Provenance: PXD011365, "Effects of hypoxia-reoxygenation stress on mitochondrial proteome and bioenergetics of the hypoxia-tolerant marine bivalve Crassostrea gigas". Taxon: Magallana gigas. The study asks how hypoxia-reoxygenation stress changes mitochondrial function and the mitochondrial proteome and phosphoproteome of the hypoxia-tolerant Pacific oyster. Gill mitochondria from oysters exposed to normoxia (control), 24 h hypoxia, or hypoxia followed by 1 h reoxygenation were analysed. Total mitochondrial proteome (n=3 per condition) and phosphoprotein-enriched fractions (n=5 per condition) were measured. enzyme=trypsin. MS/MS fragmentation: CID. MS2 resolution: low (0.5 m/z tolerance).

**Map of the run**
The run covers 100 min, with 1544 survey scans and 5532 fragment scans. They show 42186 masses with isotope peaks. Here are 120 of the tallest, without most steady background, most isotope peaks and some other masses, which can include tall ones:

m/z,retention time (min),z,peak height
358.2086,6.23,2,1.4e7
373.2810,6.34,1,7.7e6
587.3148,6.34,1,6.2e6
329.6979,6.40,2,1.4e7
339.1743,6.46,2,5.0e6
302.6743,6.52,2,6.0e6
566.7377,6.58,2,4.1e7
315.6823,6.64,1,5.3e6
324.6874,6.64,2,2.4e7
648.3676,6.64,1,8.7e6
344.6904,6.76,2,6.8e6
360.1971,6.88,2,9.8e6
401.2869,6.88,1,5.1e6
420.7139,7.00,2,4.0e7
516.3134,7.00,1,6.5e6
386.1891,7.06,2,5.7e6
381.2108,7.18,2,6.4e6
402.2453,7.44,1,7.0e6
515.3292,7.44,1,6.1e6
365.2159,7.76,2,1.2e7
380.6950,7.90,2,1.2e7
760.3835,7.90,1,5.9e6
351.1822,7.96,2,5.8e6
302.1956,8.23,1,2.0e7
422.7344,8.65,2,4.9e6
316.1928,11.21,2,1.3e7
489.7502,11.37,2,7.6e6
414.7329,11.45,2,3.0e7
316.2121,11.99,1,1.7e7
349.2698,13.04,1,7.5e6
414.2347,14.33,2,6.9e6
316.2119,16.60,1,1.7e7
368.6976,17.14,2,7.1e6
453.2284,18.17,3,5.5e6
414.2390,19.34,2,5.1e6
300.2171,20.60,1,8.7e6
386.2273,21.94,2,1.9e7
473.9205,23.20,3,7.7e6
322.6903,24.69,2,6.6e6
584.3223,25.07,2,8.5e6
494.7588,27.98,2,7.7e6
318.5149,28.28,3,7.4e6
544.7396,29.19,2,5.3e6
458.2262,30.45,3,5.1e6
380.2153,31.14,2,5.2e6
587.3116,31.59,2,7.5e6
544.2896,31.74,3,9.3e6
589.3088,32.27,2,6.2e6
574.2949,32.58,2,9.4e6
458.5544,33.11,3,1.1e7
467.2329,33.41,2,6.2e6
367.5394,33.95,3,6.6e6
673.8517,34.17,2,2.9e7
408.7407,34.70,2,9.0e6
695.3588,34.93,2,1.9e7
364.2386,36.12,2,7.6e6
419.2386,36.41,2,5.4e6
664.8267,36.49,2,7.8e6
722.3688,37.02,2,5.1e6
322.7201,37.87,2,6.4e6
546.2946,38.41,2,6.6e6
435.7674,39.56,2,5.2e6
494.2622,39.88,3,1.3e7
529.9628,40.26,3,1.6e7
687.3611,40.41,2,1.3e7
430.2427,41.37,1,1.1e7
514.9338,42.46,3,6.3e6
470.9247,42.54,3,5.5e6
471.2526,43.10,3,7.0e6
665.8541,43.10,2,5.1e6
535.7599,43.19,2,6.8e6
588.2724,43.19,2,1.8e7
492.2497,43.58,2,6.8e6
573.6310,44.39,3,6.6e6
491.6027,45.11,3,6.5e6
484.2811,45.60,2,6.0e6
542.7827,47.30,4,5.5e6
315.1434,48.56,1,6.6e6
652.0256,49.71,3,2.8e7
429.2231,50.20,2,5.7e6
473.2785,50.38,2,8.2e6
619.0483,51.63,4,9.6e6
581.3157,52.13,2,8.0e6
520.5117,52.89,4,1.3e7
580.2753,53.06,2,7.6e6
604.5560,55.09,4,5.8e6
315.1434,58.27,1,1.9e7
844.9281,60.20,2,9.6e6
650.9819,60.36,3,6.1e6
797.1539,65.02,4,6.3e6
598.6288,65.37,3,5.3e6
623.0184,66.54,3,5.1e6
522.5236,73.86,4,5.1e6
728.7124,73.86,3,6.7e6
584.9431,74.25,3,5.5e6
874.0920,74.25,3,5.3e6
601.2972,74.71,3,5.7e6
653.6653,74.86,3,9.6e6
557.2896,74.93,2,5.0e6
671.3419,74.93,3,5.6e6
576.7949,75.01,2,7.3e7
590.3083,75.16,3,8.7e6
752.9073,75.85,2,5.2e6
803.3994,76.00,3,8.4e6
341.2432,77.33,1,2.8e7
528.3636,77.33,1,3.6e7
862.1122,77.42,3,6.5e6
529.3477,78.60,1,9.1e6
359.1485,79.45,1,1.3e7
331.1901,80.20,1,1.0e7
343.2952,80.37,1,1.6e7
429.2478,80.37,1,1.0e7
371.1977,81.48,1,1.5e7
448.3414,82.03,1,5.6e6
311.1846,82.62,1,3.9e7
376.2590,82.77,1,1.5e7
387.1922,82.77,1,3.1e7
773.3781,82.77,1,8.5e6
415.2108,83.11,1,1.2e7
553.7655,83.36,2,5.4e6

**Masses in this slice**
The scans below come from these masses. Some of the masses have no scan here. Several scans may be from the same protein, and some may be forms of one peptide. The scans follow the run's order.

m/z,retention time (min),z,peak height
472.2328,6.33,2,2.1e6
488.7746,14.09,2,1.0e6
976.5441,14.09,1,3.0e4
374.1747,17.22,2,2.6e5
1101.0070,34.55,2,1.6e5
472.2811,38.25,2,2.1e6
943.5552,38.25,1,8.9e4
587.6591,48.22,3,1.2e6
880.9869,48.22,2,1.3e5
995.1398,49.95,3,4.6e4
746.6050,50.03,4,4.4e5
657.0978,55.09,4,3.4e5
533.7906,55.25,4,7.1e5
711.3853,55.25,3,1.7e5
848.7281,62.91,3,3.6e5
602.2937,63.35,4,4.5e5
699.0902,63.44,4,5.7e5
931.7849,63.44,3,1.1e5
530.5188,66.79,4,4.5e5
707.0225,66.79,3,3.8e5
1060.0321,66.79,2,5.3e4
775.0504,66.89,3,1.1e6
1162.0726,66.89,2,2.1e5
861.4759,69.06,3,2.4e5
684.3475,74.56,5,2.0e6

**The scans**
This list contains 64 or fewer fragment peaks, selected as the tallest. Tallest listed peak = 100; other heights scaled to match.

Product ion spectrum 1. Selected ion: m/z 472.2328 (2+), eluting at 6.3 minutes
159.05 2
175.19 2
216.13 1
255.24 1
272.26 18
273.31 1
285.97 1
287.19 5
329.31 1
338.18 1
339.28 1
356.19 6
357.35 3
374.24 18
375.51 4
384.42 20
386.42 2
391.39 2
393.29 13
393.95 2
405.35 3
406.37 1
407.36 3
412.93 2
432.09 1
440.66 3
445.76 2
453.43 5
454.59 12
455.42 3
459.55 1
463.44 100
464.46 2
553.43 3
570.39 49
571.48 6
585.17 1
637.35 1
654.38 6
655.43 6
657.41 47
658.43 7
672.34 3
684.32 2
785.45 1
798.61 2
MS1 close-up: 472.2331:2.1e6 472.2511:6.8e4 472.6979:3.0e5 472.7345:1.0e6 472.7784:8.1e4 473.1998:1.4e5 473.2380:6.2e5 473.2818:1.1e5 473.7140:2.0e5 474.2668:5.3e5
What each peak is:
272.26: y2 +PR
386.42: y3 +N
570.39: y5 +PS
657.41: y6 +S
393.29: y7^2+ +Q
287.19: b3 +TGQ
374.24: b4 +S
672.34: b7 +PSN
553.43: y5-17
384.42: y7-18^2+
356.19: b4-18
654.38: b7-18
463.44: precursor-18^2+
571.48: y5 iso1
658.43: y6 iso1
Leading candidate: TGQSPSNPR
Probability correct: 99%
Could also be: none in contention

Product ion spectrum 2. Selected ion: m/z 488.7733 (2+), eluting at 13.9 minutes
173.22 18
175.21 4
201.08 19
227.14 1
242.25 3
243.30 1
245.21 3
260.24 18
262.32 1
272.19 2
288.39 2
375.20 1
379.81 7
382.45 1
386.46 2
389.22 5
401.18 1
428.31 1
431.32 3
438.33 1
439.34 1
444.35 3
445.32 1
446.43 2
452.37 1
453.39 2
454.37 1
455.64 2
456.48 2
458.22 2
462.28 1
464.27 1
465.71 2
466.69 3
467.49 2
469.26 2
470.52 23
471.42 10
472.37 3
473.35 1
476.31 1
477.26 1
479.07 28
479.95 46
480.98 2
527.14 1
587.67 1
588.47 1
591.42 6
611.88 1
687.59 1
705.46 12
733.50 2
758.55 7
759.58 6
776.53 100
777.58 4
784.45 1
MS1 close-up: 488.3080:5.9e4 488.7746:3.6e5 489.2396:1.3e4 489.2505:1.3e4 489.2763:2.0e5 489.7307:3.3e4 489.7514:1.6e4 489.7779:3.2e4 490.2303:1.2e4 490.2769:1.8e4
What each peak is:
175.21: y1 +R
288.39: y2 +I
389.22: y3 +T
591.42: y5 +TT
705.46: y6 +N
776.53: y7 +A
201.08: b2 +TV
272.19: b3 +A
758.55: y7-18
379.81: y7-18^2+
469.26: b5-18
173.22: a2
479.95: precursor-18^2+
777.58: y7 iso1
Leading candidate: TVANTTTIR
Probability correct: 99%
Could also be: none in contention

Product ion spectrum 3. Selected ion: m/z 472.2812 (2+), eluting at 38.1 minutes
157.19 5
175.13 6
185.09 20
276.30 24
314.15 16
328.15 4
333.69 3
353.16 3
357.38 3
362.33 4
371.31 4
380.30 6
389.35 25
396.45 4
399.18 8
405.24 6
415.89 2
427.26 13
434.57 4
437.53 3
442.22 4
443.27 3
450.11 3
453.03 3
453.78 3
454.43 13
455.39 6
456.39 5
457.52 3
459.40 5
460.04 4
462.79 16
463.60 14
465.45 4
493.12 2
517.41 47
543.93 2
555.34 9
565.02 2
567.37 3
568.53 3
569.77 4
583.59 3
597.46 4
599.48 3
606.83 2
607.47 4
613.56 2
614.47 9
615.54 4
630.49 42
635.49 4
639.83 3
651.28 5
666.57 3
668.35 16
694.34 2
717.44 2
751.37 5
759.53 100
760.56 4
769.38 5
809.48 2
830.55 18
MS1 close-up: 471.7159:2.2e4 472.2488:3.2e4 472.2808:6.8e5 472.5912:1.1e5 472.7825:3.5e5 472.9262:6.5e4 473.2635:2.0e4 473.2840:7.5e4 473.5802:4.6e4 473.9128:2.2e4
What each peak is:
175.13: y1 +R
276.30: y2 +T
389.35: y3 +L
517.41: y4 +Q
630.49: y5 +I
759.53: y6 +E
830.55: y7 +A
185.09: b2 +IA
314.15: b3 +E
427.26: b4 +I
555.34: b5 +Q
668.35: b6 +L
769.38: b7 +T
751.37: b7-18
760.56: y6 iso1
Leading candidate: IAEIQLTR
Probability correct: 99%
Could also be: none in contention

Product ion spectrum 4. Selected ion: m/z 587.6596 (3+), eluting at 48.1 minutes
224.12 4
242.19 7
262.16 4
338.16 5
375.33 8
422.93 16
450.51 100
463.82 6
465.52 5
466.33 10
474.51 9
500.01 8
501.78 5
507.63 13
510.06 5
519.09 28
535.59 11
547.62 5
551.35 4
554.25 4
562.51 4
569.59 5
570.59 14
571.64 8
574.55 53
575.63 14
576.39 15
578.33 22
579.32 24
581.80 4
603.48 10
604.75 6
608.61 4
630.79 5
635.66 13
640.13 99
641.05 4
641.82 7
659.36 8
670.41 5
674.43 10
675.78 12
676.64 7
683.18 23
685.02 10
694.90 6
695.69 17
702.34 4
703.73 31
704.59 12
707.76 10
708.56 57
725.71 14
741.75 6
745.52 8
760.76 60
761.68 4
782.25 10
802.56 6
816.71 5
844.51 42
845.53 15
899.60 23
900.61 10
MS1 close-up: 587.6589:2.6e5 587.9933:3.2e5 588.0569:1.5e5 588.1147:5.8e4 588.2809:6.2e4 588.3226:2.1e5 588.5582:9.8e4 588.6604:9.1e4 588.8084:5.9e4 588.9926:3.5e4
What each peak is:
262.16: y2 +SR
375.33: y3 +I
474.51: y4 +V
603.48: y5 +E
674.43: y6 +A
745.52: y7 +A
802.56: y8 +G
899.60: y9 +P
450.51: y9^2+
519.09: y10^2+ +H
640.13: y12^2+ +IE
703.73: y13^2+ +Q
760.76: y14^2+ +L
507.63: y14^3+
242.19: b2 +QL
574.55: y11-18^2+
224.12: b2-18
466.33: b4-17
578.33: b5-18
579.32: b5-17
844.51: b7-18
500.01: b9-18^2+
685.02: b13-18^2+
845.53: b7-18 iso1
900.61: y9 iso1
Leading candidate: QLLQIEHPGAAEVISR
Probability correct: 99%
Could also be: none in contention

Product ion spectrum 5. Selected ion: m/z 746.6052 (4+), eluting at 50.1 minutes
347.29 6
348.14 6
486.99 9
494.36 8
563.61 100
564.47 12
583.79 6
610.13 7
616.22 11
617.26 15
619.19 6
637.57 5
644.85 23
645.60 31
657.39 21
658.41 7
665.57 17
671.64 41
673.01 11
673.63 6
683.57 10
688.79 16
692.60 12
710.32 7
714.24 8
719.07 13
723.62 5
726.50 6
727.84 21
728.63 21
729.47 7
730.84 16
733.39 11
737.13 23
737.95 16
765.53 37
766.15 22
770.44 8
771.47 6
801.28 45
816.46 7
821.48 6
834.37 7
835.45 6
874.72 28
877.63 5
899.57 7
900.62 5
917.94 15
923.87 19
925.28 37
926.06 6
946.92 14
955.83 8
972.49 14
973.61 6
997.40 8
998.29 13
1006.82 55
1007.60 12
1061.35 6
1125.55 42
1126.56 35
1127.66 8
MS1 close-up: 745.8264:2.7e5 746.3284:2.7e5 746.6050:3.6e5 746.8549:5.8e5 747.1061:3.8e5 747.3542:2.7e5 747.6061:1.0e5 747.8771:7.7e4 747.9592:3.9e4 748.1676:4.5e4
What each peak is:
673.01: y11^2+
737.13: y12^2+ +Q
765.53: y13^2+ +G
801.28: y14^2+ +A
874.72: y15^2+ +M(ox)
925.28: y16^2+ +T
617.26: y16^3+
1006.82: y17^2+ +Y
671.64: y17^3+
816.46: b8
972.49: b10 +GV
486.99: b10^2+
692.60: b13^2+ +YTM(ox)
727.84: b14^2+ +A
877.63: b17^2+ +GQN
955.83: b18^2+ +R
719.07: b14-18^2+
973.61: b10 iso1
Leading candidate: KSPPAYGDGVYTM(ox)AGQNRPNPFDISER
Probability correct: 99%
Could also be: none in contention

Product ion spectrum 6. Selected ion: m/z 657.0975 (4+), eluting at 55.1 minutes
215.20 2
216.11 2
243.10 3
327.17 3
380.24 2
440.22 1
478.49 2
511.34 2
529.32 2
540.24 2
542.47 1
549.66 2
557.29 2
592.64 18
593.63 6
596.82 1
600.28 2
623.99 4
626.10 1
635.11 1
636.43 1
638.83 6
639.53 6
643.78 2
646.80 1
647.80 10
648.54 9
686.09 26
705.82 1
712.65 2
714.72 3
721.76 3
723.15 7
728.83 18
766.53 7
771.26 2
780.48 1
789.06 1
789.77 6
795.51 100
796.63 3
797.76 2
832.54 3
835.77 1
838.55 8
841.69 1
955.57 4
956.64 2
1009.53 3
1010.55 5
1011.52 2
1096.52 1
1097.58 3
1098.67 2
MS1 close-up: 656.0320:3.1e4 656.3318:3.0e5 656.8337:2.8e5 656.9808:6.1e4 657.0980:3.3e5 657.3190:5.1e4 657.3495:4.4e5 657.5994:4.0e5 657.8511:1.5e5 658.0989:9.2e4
What each peak is:
529.32: y4
955.57: y8
478.49: y8^2+
592.64: y10^2+ +TK
686.09: y18^3+
728.83: y19^3+ +Q
795.51: y21^3+ +SL
243.10: b2 +LE
511.34: y4-18
956.64: y8 iso1
Leading candidate: LESLQGEAEKLQDTKPEEAQIIR
Probability correct: 99%
Could also be: none in contention

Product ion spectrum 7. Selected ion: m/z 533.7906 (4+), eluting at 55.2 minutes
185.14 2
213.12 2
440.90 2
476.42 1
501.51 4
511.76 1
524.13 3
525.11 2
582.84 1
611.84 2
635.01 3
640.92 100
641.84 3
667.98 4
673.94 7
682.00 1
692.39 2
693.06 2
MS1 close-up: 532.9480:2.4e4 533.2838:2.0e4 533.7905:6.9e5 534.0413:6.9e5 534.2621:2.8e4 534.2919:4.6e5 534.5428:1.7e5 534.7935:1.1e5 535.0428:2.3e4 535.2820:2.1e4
What each peak is:
640.92: y18^3+
213.12: b2 +IV
693.06: y13-18^2+
Leading candidate: IVSSEDVGKDEASVQSLLKK
Probability correct: 90%
Could also be: none in contention

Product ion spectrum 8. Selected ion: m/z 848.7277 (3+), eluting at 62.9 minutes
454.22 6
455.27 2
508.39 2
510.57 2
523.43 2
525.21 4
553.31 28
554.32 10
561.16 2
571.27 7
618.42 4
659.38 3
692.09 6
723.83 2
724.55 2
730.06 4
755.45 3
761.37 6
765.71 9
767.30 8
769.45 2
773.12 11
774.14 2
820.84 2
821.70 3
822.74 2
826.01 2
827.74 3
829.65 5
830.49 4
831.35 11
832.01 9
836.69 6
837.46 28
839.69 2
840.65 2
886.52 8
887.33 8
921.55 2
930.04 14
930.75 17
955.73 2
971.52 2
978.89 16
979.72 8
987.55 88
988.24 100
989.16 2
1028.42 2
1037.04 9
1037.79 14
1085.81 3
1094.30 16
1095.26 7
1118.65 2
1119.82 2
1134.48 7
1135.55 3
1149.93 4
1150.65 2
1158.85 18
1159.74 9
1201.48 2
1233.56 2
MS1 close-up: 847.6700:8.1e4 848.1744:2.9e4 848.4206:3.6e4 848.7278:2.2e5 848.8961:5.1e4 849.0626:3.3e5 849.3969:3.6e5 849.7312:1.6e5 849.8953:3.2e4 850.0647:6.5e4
What each peak is:
618.42: y10^2+
765.71: y12^2+ +FM(ox)
829.65: y13^2+ +Q
886.52: y14^2+ +N
930.04: y15^2+ +S
987.55: y16^2+ +D
1037.04: y17^2+ +V
1094.30: y18^2+ +N
1158.85: y19^2+ +E
571.27: b5
832.01: b14^2+
454.22: b4-18
553.31: b5-18 or y13^3+
773.12: b7 or y19^3+
978.89: y16-17^2+ or y16-18^2+
455.27: b4-18 iso1
Leading candidate: EVENVDSNQFM(ox)DTHIFVTQFK
Probability correct: 99%
Could also be: none in contention

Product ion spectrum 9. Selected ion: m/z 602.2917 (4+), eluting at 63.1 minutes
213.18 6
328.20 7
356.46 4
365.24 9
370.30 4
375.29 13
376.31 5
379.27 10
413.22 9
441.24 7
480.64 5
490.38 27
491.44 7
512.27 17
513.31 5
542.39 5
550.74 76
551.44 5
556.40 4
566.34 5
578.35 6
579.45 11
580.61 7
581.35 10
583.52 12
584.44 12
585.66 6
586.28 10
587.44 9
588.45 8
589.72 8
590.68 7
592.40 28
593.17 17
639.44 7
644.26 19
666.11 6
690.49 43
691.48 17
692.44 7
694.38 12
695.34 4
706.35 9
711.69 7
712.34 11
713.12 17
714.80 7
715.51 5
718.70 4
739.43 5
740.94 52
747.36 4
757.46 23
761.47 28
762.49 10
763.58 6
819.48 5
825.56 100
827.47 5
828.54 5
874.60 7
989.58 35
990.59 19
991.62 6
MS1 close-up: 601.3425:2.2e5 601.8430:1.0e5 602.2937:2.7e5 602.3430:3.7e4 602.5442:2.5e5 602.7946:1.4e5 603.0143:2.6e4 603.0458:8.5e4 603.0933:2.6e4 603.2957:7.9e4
What each peak is: none
Leading candidate: unidentified

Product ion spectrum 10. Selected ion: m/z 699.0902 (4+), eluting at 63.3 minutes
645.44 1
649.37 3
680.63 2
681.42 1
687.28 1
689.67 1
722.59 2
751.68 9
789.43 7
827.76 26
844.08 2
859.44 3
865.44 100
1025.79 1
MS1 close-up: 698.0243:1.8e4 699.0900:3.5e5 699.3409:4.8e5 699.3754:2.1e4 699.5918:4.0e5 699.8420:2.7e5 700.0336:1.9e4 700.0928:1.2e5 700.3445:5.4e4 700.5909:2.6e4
What each peak is:
789.43: y20^3+
827.76: y21^3+ +D
865.44: y22^3+ +L
751.68: y19^3+ or y12-17^2+
Leading candidate: SLLDLSDSTLDDKKM(ox)EELVTSM(ox)YK
Probability correct: 90%
Could also be: none in contention

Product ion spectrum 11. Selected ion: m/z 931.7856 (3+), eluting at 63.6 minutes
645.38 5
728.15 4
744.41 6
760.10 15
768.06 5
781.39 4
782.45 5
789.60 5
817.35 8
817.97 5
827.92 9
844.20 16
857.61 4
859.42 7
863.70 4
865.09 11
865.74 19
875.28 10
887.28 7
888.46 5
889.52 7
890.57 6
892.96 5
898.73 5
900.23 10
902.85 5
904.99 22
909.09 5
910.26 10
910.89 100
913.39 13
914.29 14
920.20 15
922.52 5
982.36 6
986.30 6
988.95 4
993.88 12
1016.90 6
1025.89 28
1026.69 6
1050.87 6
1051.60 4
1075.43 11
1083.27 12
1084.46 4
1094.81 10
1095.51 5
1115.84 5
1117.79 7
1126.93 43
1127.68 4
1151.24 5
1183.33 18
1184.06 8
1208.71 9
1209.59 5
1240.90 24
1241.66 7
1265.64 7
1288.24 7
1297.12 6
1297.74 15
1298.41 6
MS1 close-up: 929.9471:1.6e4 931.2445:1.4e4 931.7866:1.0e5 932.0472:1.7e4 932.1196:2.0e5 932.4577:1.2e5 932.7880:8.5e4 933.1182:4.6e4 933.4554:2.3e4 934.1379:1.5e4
What each peak is:
645.38: y5
760.10: y12^2+
817.35: y13^2+ +D
875.28: y14^2+ +D
1083.27: y18^2+
1126.93: y19^2+ +S
1183.33: y20^2+ +L
1240.90: y21^2+ +D
1297.12: y22^2+ +L
1075.43: b19^2+
1025.89: y17^2+ or b18^2+
Leading candidate: SLLDLSDSTLDDKKM(ox)EELVTSM(ox)YK
Probability correct: 99%
Could also be: none in contention

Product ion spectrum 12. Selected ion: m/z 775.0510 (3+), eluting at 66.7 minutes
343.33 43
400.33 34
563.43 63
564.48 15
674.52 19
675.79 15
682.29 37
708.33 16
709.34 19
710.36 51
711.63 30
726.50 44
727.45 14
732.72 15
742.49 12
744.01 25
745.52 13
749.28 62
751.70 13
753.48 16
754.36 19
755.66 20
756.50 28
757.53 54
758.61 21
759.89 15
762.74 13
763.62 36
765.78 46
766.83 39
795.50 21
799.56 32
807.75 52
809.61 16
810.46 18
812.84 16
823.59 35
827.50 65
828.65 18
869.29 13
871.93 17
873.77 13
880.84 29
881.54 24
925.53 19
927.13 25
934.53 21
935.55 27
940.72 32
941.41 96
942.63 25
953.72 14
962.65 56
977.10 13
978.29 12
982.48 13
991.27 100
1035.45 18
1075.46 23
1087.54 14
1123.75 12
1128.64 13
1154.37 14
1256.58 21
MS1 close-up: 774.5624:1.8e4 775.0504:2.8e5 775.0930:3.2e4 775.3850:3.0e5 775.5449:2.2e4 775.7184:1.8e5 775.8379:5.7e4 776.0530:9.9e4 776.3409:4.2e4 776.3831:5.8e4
What each peak is:
343.33: y3 +PAR
400.33: y4 +G
563.43: y5 +Y
710.36: y6 +M(ox)
823.59: y7 +L
1123.75: y10 +DGQ
749.28: y13^2+ +PYL
799.56: y14^2+ +T
726.50: b6
827.50: b7 +T
1087.54: b9 +PY
807.75: b14^2+
962.65: b16^2+ +M(ox)Y
991.27: b17^2+ +G
1075.46: b19^2+ +PA
934.53: y8-17
809.61: b7-18
810.46: b7-17
953.72: b16-18^2+
564.48: y5 iso1
727.45: b6 iso1
828.65: b7 iso1
Leading candidate: QQLNEITPYLDGQLM(ox)YGPAR
Probability correct: 99%
Could also be: none in contention

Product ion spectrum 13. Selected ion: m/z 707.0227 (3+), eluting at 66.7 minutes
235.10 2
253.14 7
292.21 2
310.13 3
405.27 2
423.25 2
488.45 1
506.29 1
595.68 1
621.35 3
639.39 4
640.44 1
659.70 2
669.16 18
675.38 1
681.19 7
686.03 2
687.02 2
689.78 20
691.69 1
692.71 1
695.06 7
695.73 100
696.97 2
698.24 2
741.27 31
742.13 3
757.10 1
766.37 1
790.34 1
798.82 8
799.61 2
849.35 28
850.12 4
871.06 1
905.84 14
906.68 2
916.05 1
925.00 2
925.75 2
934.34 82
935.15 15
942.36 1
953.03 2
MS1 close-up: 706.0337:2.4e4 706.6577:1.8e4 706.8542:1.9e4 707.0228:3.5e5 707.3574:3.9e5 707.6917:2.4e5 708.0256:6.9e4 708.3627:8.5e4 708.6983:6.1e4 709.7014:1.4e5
What each peak is:
659.70: y11^2+
741.27: y12^2+ +Y
798.82: y13^2+ +D
849.35: y14^2+ +T
905.84: y15^2+ +L
934.34: y16^2+ +G
669.16: y17^3+ +H
253.14: b2 +DH
310.13: b3 +G
639.39: b6 +LTD
292.21: b3-18
621.35: b6-18
640.44: b6 iso1
Leading candidate: DHGLTDYQTIRETFGLPR
Probability correct: 90%
Could also be: none in contention

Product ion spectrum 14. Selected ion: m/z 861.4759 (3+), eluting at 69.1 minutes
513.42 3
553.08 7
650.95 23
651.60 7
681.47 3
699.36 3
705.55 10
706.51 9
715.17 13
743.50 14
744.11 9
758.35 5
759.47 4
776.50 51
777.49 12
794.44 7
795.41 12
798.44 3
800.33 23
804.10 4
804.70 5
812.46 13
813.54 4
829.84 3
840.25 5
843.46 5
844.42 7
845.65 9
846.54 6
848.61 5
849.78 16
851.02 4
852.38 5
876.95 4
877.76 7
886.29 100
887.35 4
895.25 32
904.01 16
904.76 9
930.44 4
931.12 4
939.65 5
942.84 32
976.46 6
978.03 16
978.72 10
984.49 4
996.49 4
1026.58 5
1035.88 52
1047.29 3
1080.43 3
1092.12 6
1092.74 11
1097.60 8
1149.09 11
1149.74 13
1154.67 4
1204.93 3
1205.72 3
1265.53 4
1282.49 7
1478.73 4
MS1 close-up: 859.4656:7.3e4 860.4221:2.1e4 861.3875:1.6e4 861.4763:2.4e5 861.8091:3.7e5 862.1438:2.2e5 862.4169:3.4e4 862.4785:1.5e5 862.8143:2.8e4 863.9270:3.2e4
What each peak is:
705.55: y6
776.50: y7 +A
976.46: y9 +TV
650.95: y12^2+ +PVK
715.17: y13^2+ +Q
743.50: y14^2+ +G
800.33: y15^2+ +I
886.29: y17^2+ +GD
942.84: y18^2+ +I
978.03: y19^2+ +A
1035.88: y20^2+ +D
1092.12: y21^2+ +L
1149.09: y22^2+ +N
1205.72: y23^2+ +L
513.42: b5
699.36: b7 +DA
812.46: b8 +I
984.49: b10 +GD
1154.67: b12 +IG
1478.73: b15 +QPV
904.01: b18^2+ +KTV
939.65: b19^2+ +A
996.49: b20^2+ +N
1047.29: b21^2+ +T
1204.93: b24^2+ +TTI
794.44: b8-18
845.65: b17-18^2+
895.25: b18-18^2+
1097.60: b11 or b22^2+
777.49: y7 iso1
813.54: b8 iso1
Leading candidate: ATLNLDAIGDIGQPVKTVANTTTIR
Probability correct: 99%
Could also be: none in contention

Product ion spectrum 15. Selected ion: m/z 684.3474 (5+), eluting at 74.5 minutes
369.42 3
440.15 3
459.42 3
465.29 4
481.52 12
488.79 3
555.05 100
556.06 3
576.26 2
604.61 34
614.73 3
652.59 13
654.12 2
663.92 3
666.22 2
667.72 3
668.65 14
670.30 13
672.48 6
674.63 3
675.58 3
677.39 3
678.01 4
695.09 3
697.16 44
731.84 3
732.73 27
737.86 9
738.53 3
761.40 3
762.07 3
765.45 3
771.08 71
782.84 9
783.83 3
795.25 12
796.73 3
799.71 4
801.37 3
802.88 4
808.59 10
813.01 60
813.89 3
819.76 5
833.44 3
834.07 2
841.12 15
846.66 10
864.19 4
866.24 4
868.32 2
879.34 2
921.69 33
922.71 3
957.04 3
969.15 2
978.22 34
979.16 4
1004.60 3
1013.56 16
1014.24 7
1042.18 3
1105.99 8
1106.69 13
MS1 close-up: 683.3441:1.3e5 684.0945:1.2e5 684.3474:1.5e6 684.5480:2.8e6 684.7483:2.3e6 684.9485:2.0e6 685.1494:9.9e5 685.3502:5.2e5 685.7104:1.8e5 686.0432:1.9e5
What each peak is:
481.52: y8^2+
555.05: y9^2+ +F
604.61: y10^2+ +V
668.65: y11^2+ +Q
697.16: y12^2+ +G
732.73: y13^2+ +A
846.66: y15^2+ +DL
921.69: b17^2+
978.22: b18^2+ +L
652.59: b18^3+
1013.56: b19^2+ +A
1042.18: b20^2+ +G
1105.99: b21^2+ +Q
737.86: b21^3+
771.08: b22^3+ +V
Leading candidate: GLASTLGEKEDHIM(ox)VEDLAGQVFGPLEFSRR
Probability correct: 90%
Could also be: none in contention

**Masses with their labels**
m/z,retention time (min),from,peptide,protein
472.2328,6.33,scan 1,TGQSPSNPR,NAD(P)H oxidase (H2O2-forming) (A0A8W8MSM9)
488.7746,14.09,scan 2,TVANTTTIR,a variant or close relative of NAD(P)H oxidase (H2O2-forming) (A0A8W8MSM9)
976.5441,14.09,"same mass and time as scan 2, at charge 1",TVANTTTIR,a variant or close relative of NAD(P)H oxidase (H2O2-forming) (A0A8W8MSM9)
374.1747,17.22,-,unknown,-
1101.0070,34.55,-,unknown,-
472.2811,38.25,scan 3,IAEIQLTR,NAD(P)H oxidase (H2O2-forming) (A0A8W8MSM9)
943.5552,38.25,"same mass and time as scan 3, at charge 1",IAEIQLTR,NAD(P)H oxidase (H2O2-forming) (A0A8W8MSM9)
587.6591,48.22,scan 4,QLLQIEHPGAAEVISR,Spectrin beta chain (K1QFR9)
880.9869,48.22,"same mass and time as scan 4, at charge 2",QLLQIEHPGAAEVISR,Spectrin beta chain (K1QFR9)
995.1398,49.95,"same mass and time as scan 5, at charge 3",KSPPAYGDGVYTM(ox)AGQNRPNPFDISER,NAD(P)H oxidase (H2O2-forming) (A0A8W8MSM9)
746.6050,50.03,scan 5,KSPPAYGDGVYTM(ox)AGQNRPNPFDISER,NAD(P)H oxidase (H2O2-forming) (A0A8W8MSM9)
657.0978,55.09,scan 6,LESLQGEAEKLQDTKPEEAQIIR,Spectrin beta chain (K1QFR9)
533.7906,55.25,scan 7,IVSSEDVGKDEASVQSLLKK,Spectrin beta chain (K1QFR9)
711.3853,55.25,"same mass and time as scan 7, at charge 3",IVSSEDVGKDEASVQSLLKK,Spectrin beta chain (K1QFR9)
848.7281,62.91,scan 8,EVENVDSNQFM(ox)DTHIFVTQFK,NAD(P)H oxidase (H2O2-forming) (A0A8W8MSM9)
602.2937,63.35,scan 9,unknown,-
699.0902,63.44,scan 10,SLLDLSDSTLDDKKM(ox)EELVTSM(ox)YK,NAD(P)H oxidase (H2O2-forming) (A0A8W8MSM9)
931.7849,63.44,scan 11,SLLDLSDSTLDDKKM(ox)EELVTSM(ox)YK,NAD(P)H oxidase (H2O2-forming) (A0A8W8MSM9)
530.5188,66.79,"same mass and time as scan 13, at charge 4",DHGLTDYQTIRETFGLPR,NAD(P)H oxidase (H2O2-forming) (A0A8W8MSM9)
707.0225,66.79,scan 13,DHGLTDYQTIRETFGLPR,NAD(P)H oxidase (H2O2-forming) (A0A8W8MSM9)
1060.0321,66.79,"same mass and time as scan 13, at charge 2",DHGLTDYQTIRETFGLPR,NAD(P)H oxidase (H2O2-forming) (A0A8W8MSM9)
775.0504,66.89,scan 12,QQLNEITPYLDGQLM(ox)YGPAR,NAD(P)H oxidase (H2O2-forming) (A0A8W8MSM9)
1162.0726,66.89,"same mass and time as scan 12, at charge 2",QQLNEITPYLDGQLM(ox)YGPAR,NAD(P)H oxidase (H2O2-forming) (A0A8W8MSM9)
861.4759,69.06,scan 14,ATLNLDAIGDIGQPVKTVANTTTIR,a variant or close relative of NAD(P)H oxidase (H2O2-forming) (A0A8W8MSM9)
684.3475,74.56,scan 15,GLASTLGEKEDHIM(ox)VEDLAGQVFGPLEFSRR,NAD(P)H oxidase (H2O2-forming) (A0A8W8MSM9)

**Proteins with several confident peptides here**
- Scans 1, 2, 3, 5, 8, 10, 11, 12, 13, 14 and 15: 10 peptides of NAD(P)H oxidase (H2O2-forming) (A0A8W8MSM9, Magallana gigas) or of its close relatives.
- Scans 4, 6 and 7: 3 peptides of Spectrin beta chain (CGI_10013845, K1QFR9, Magallana gigas). These scans cover residues 761-780, 909-924 and 1007-1029 of its 2419 residues.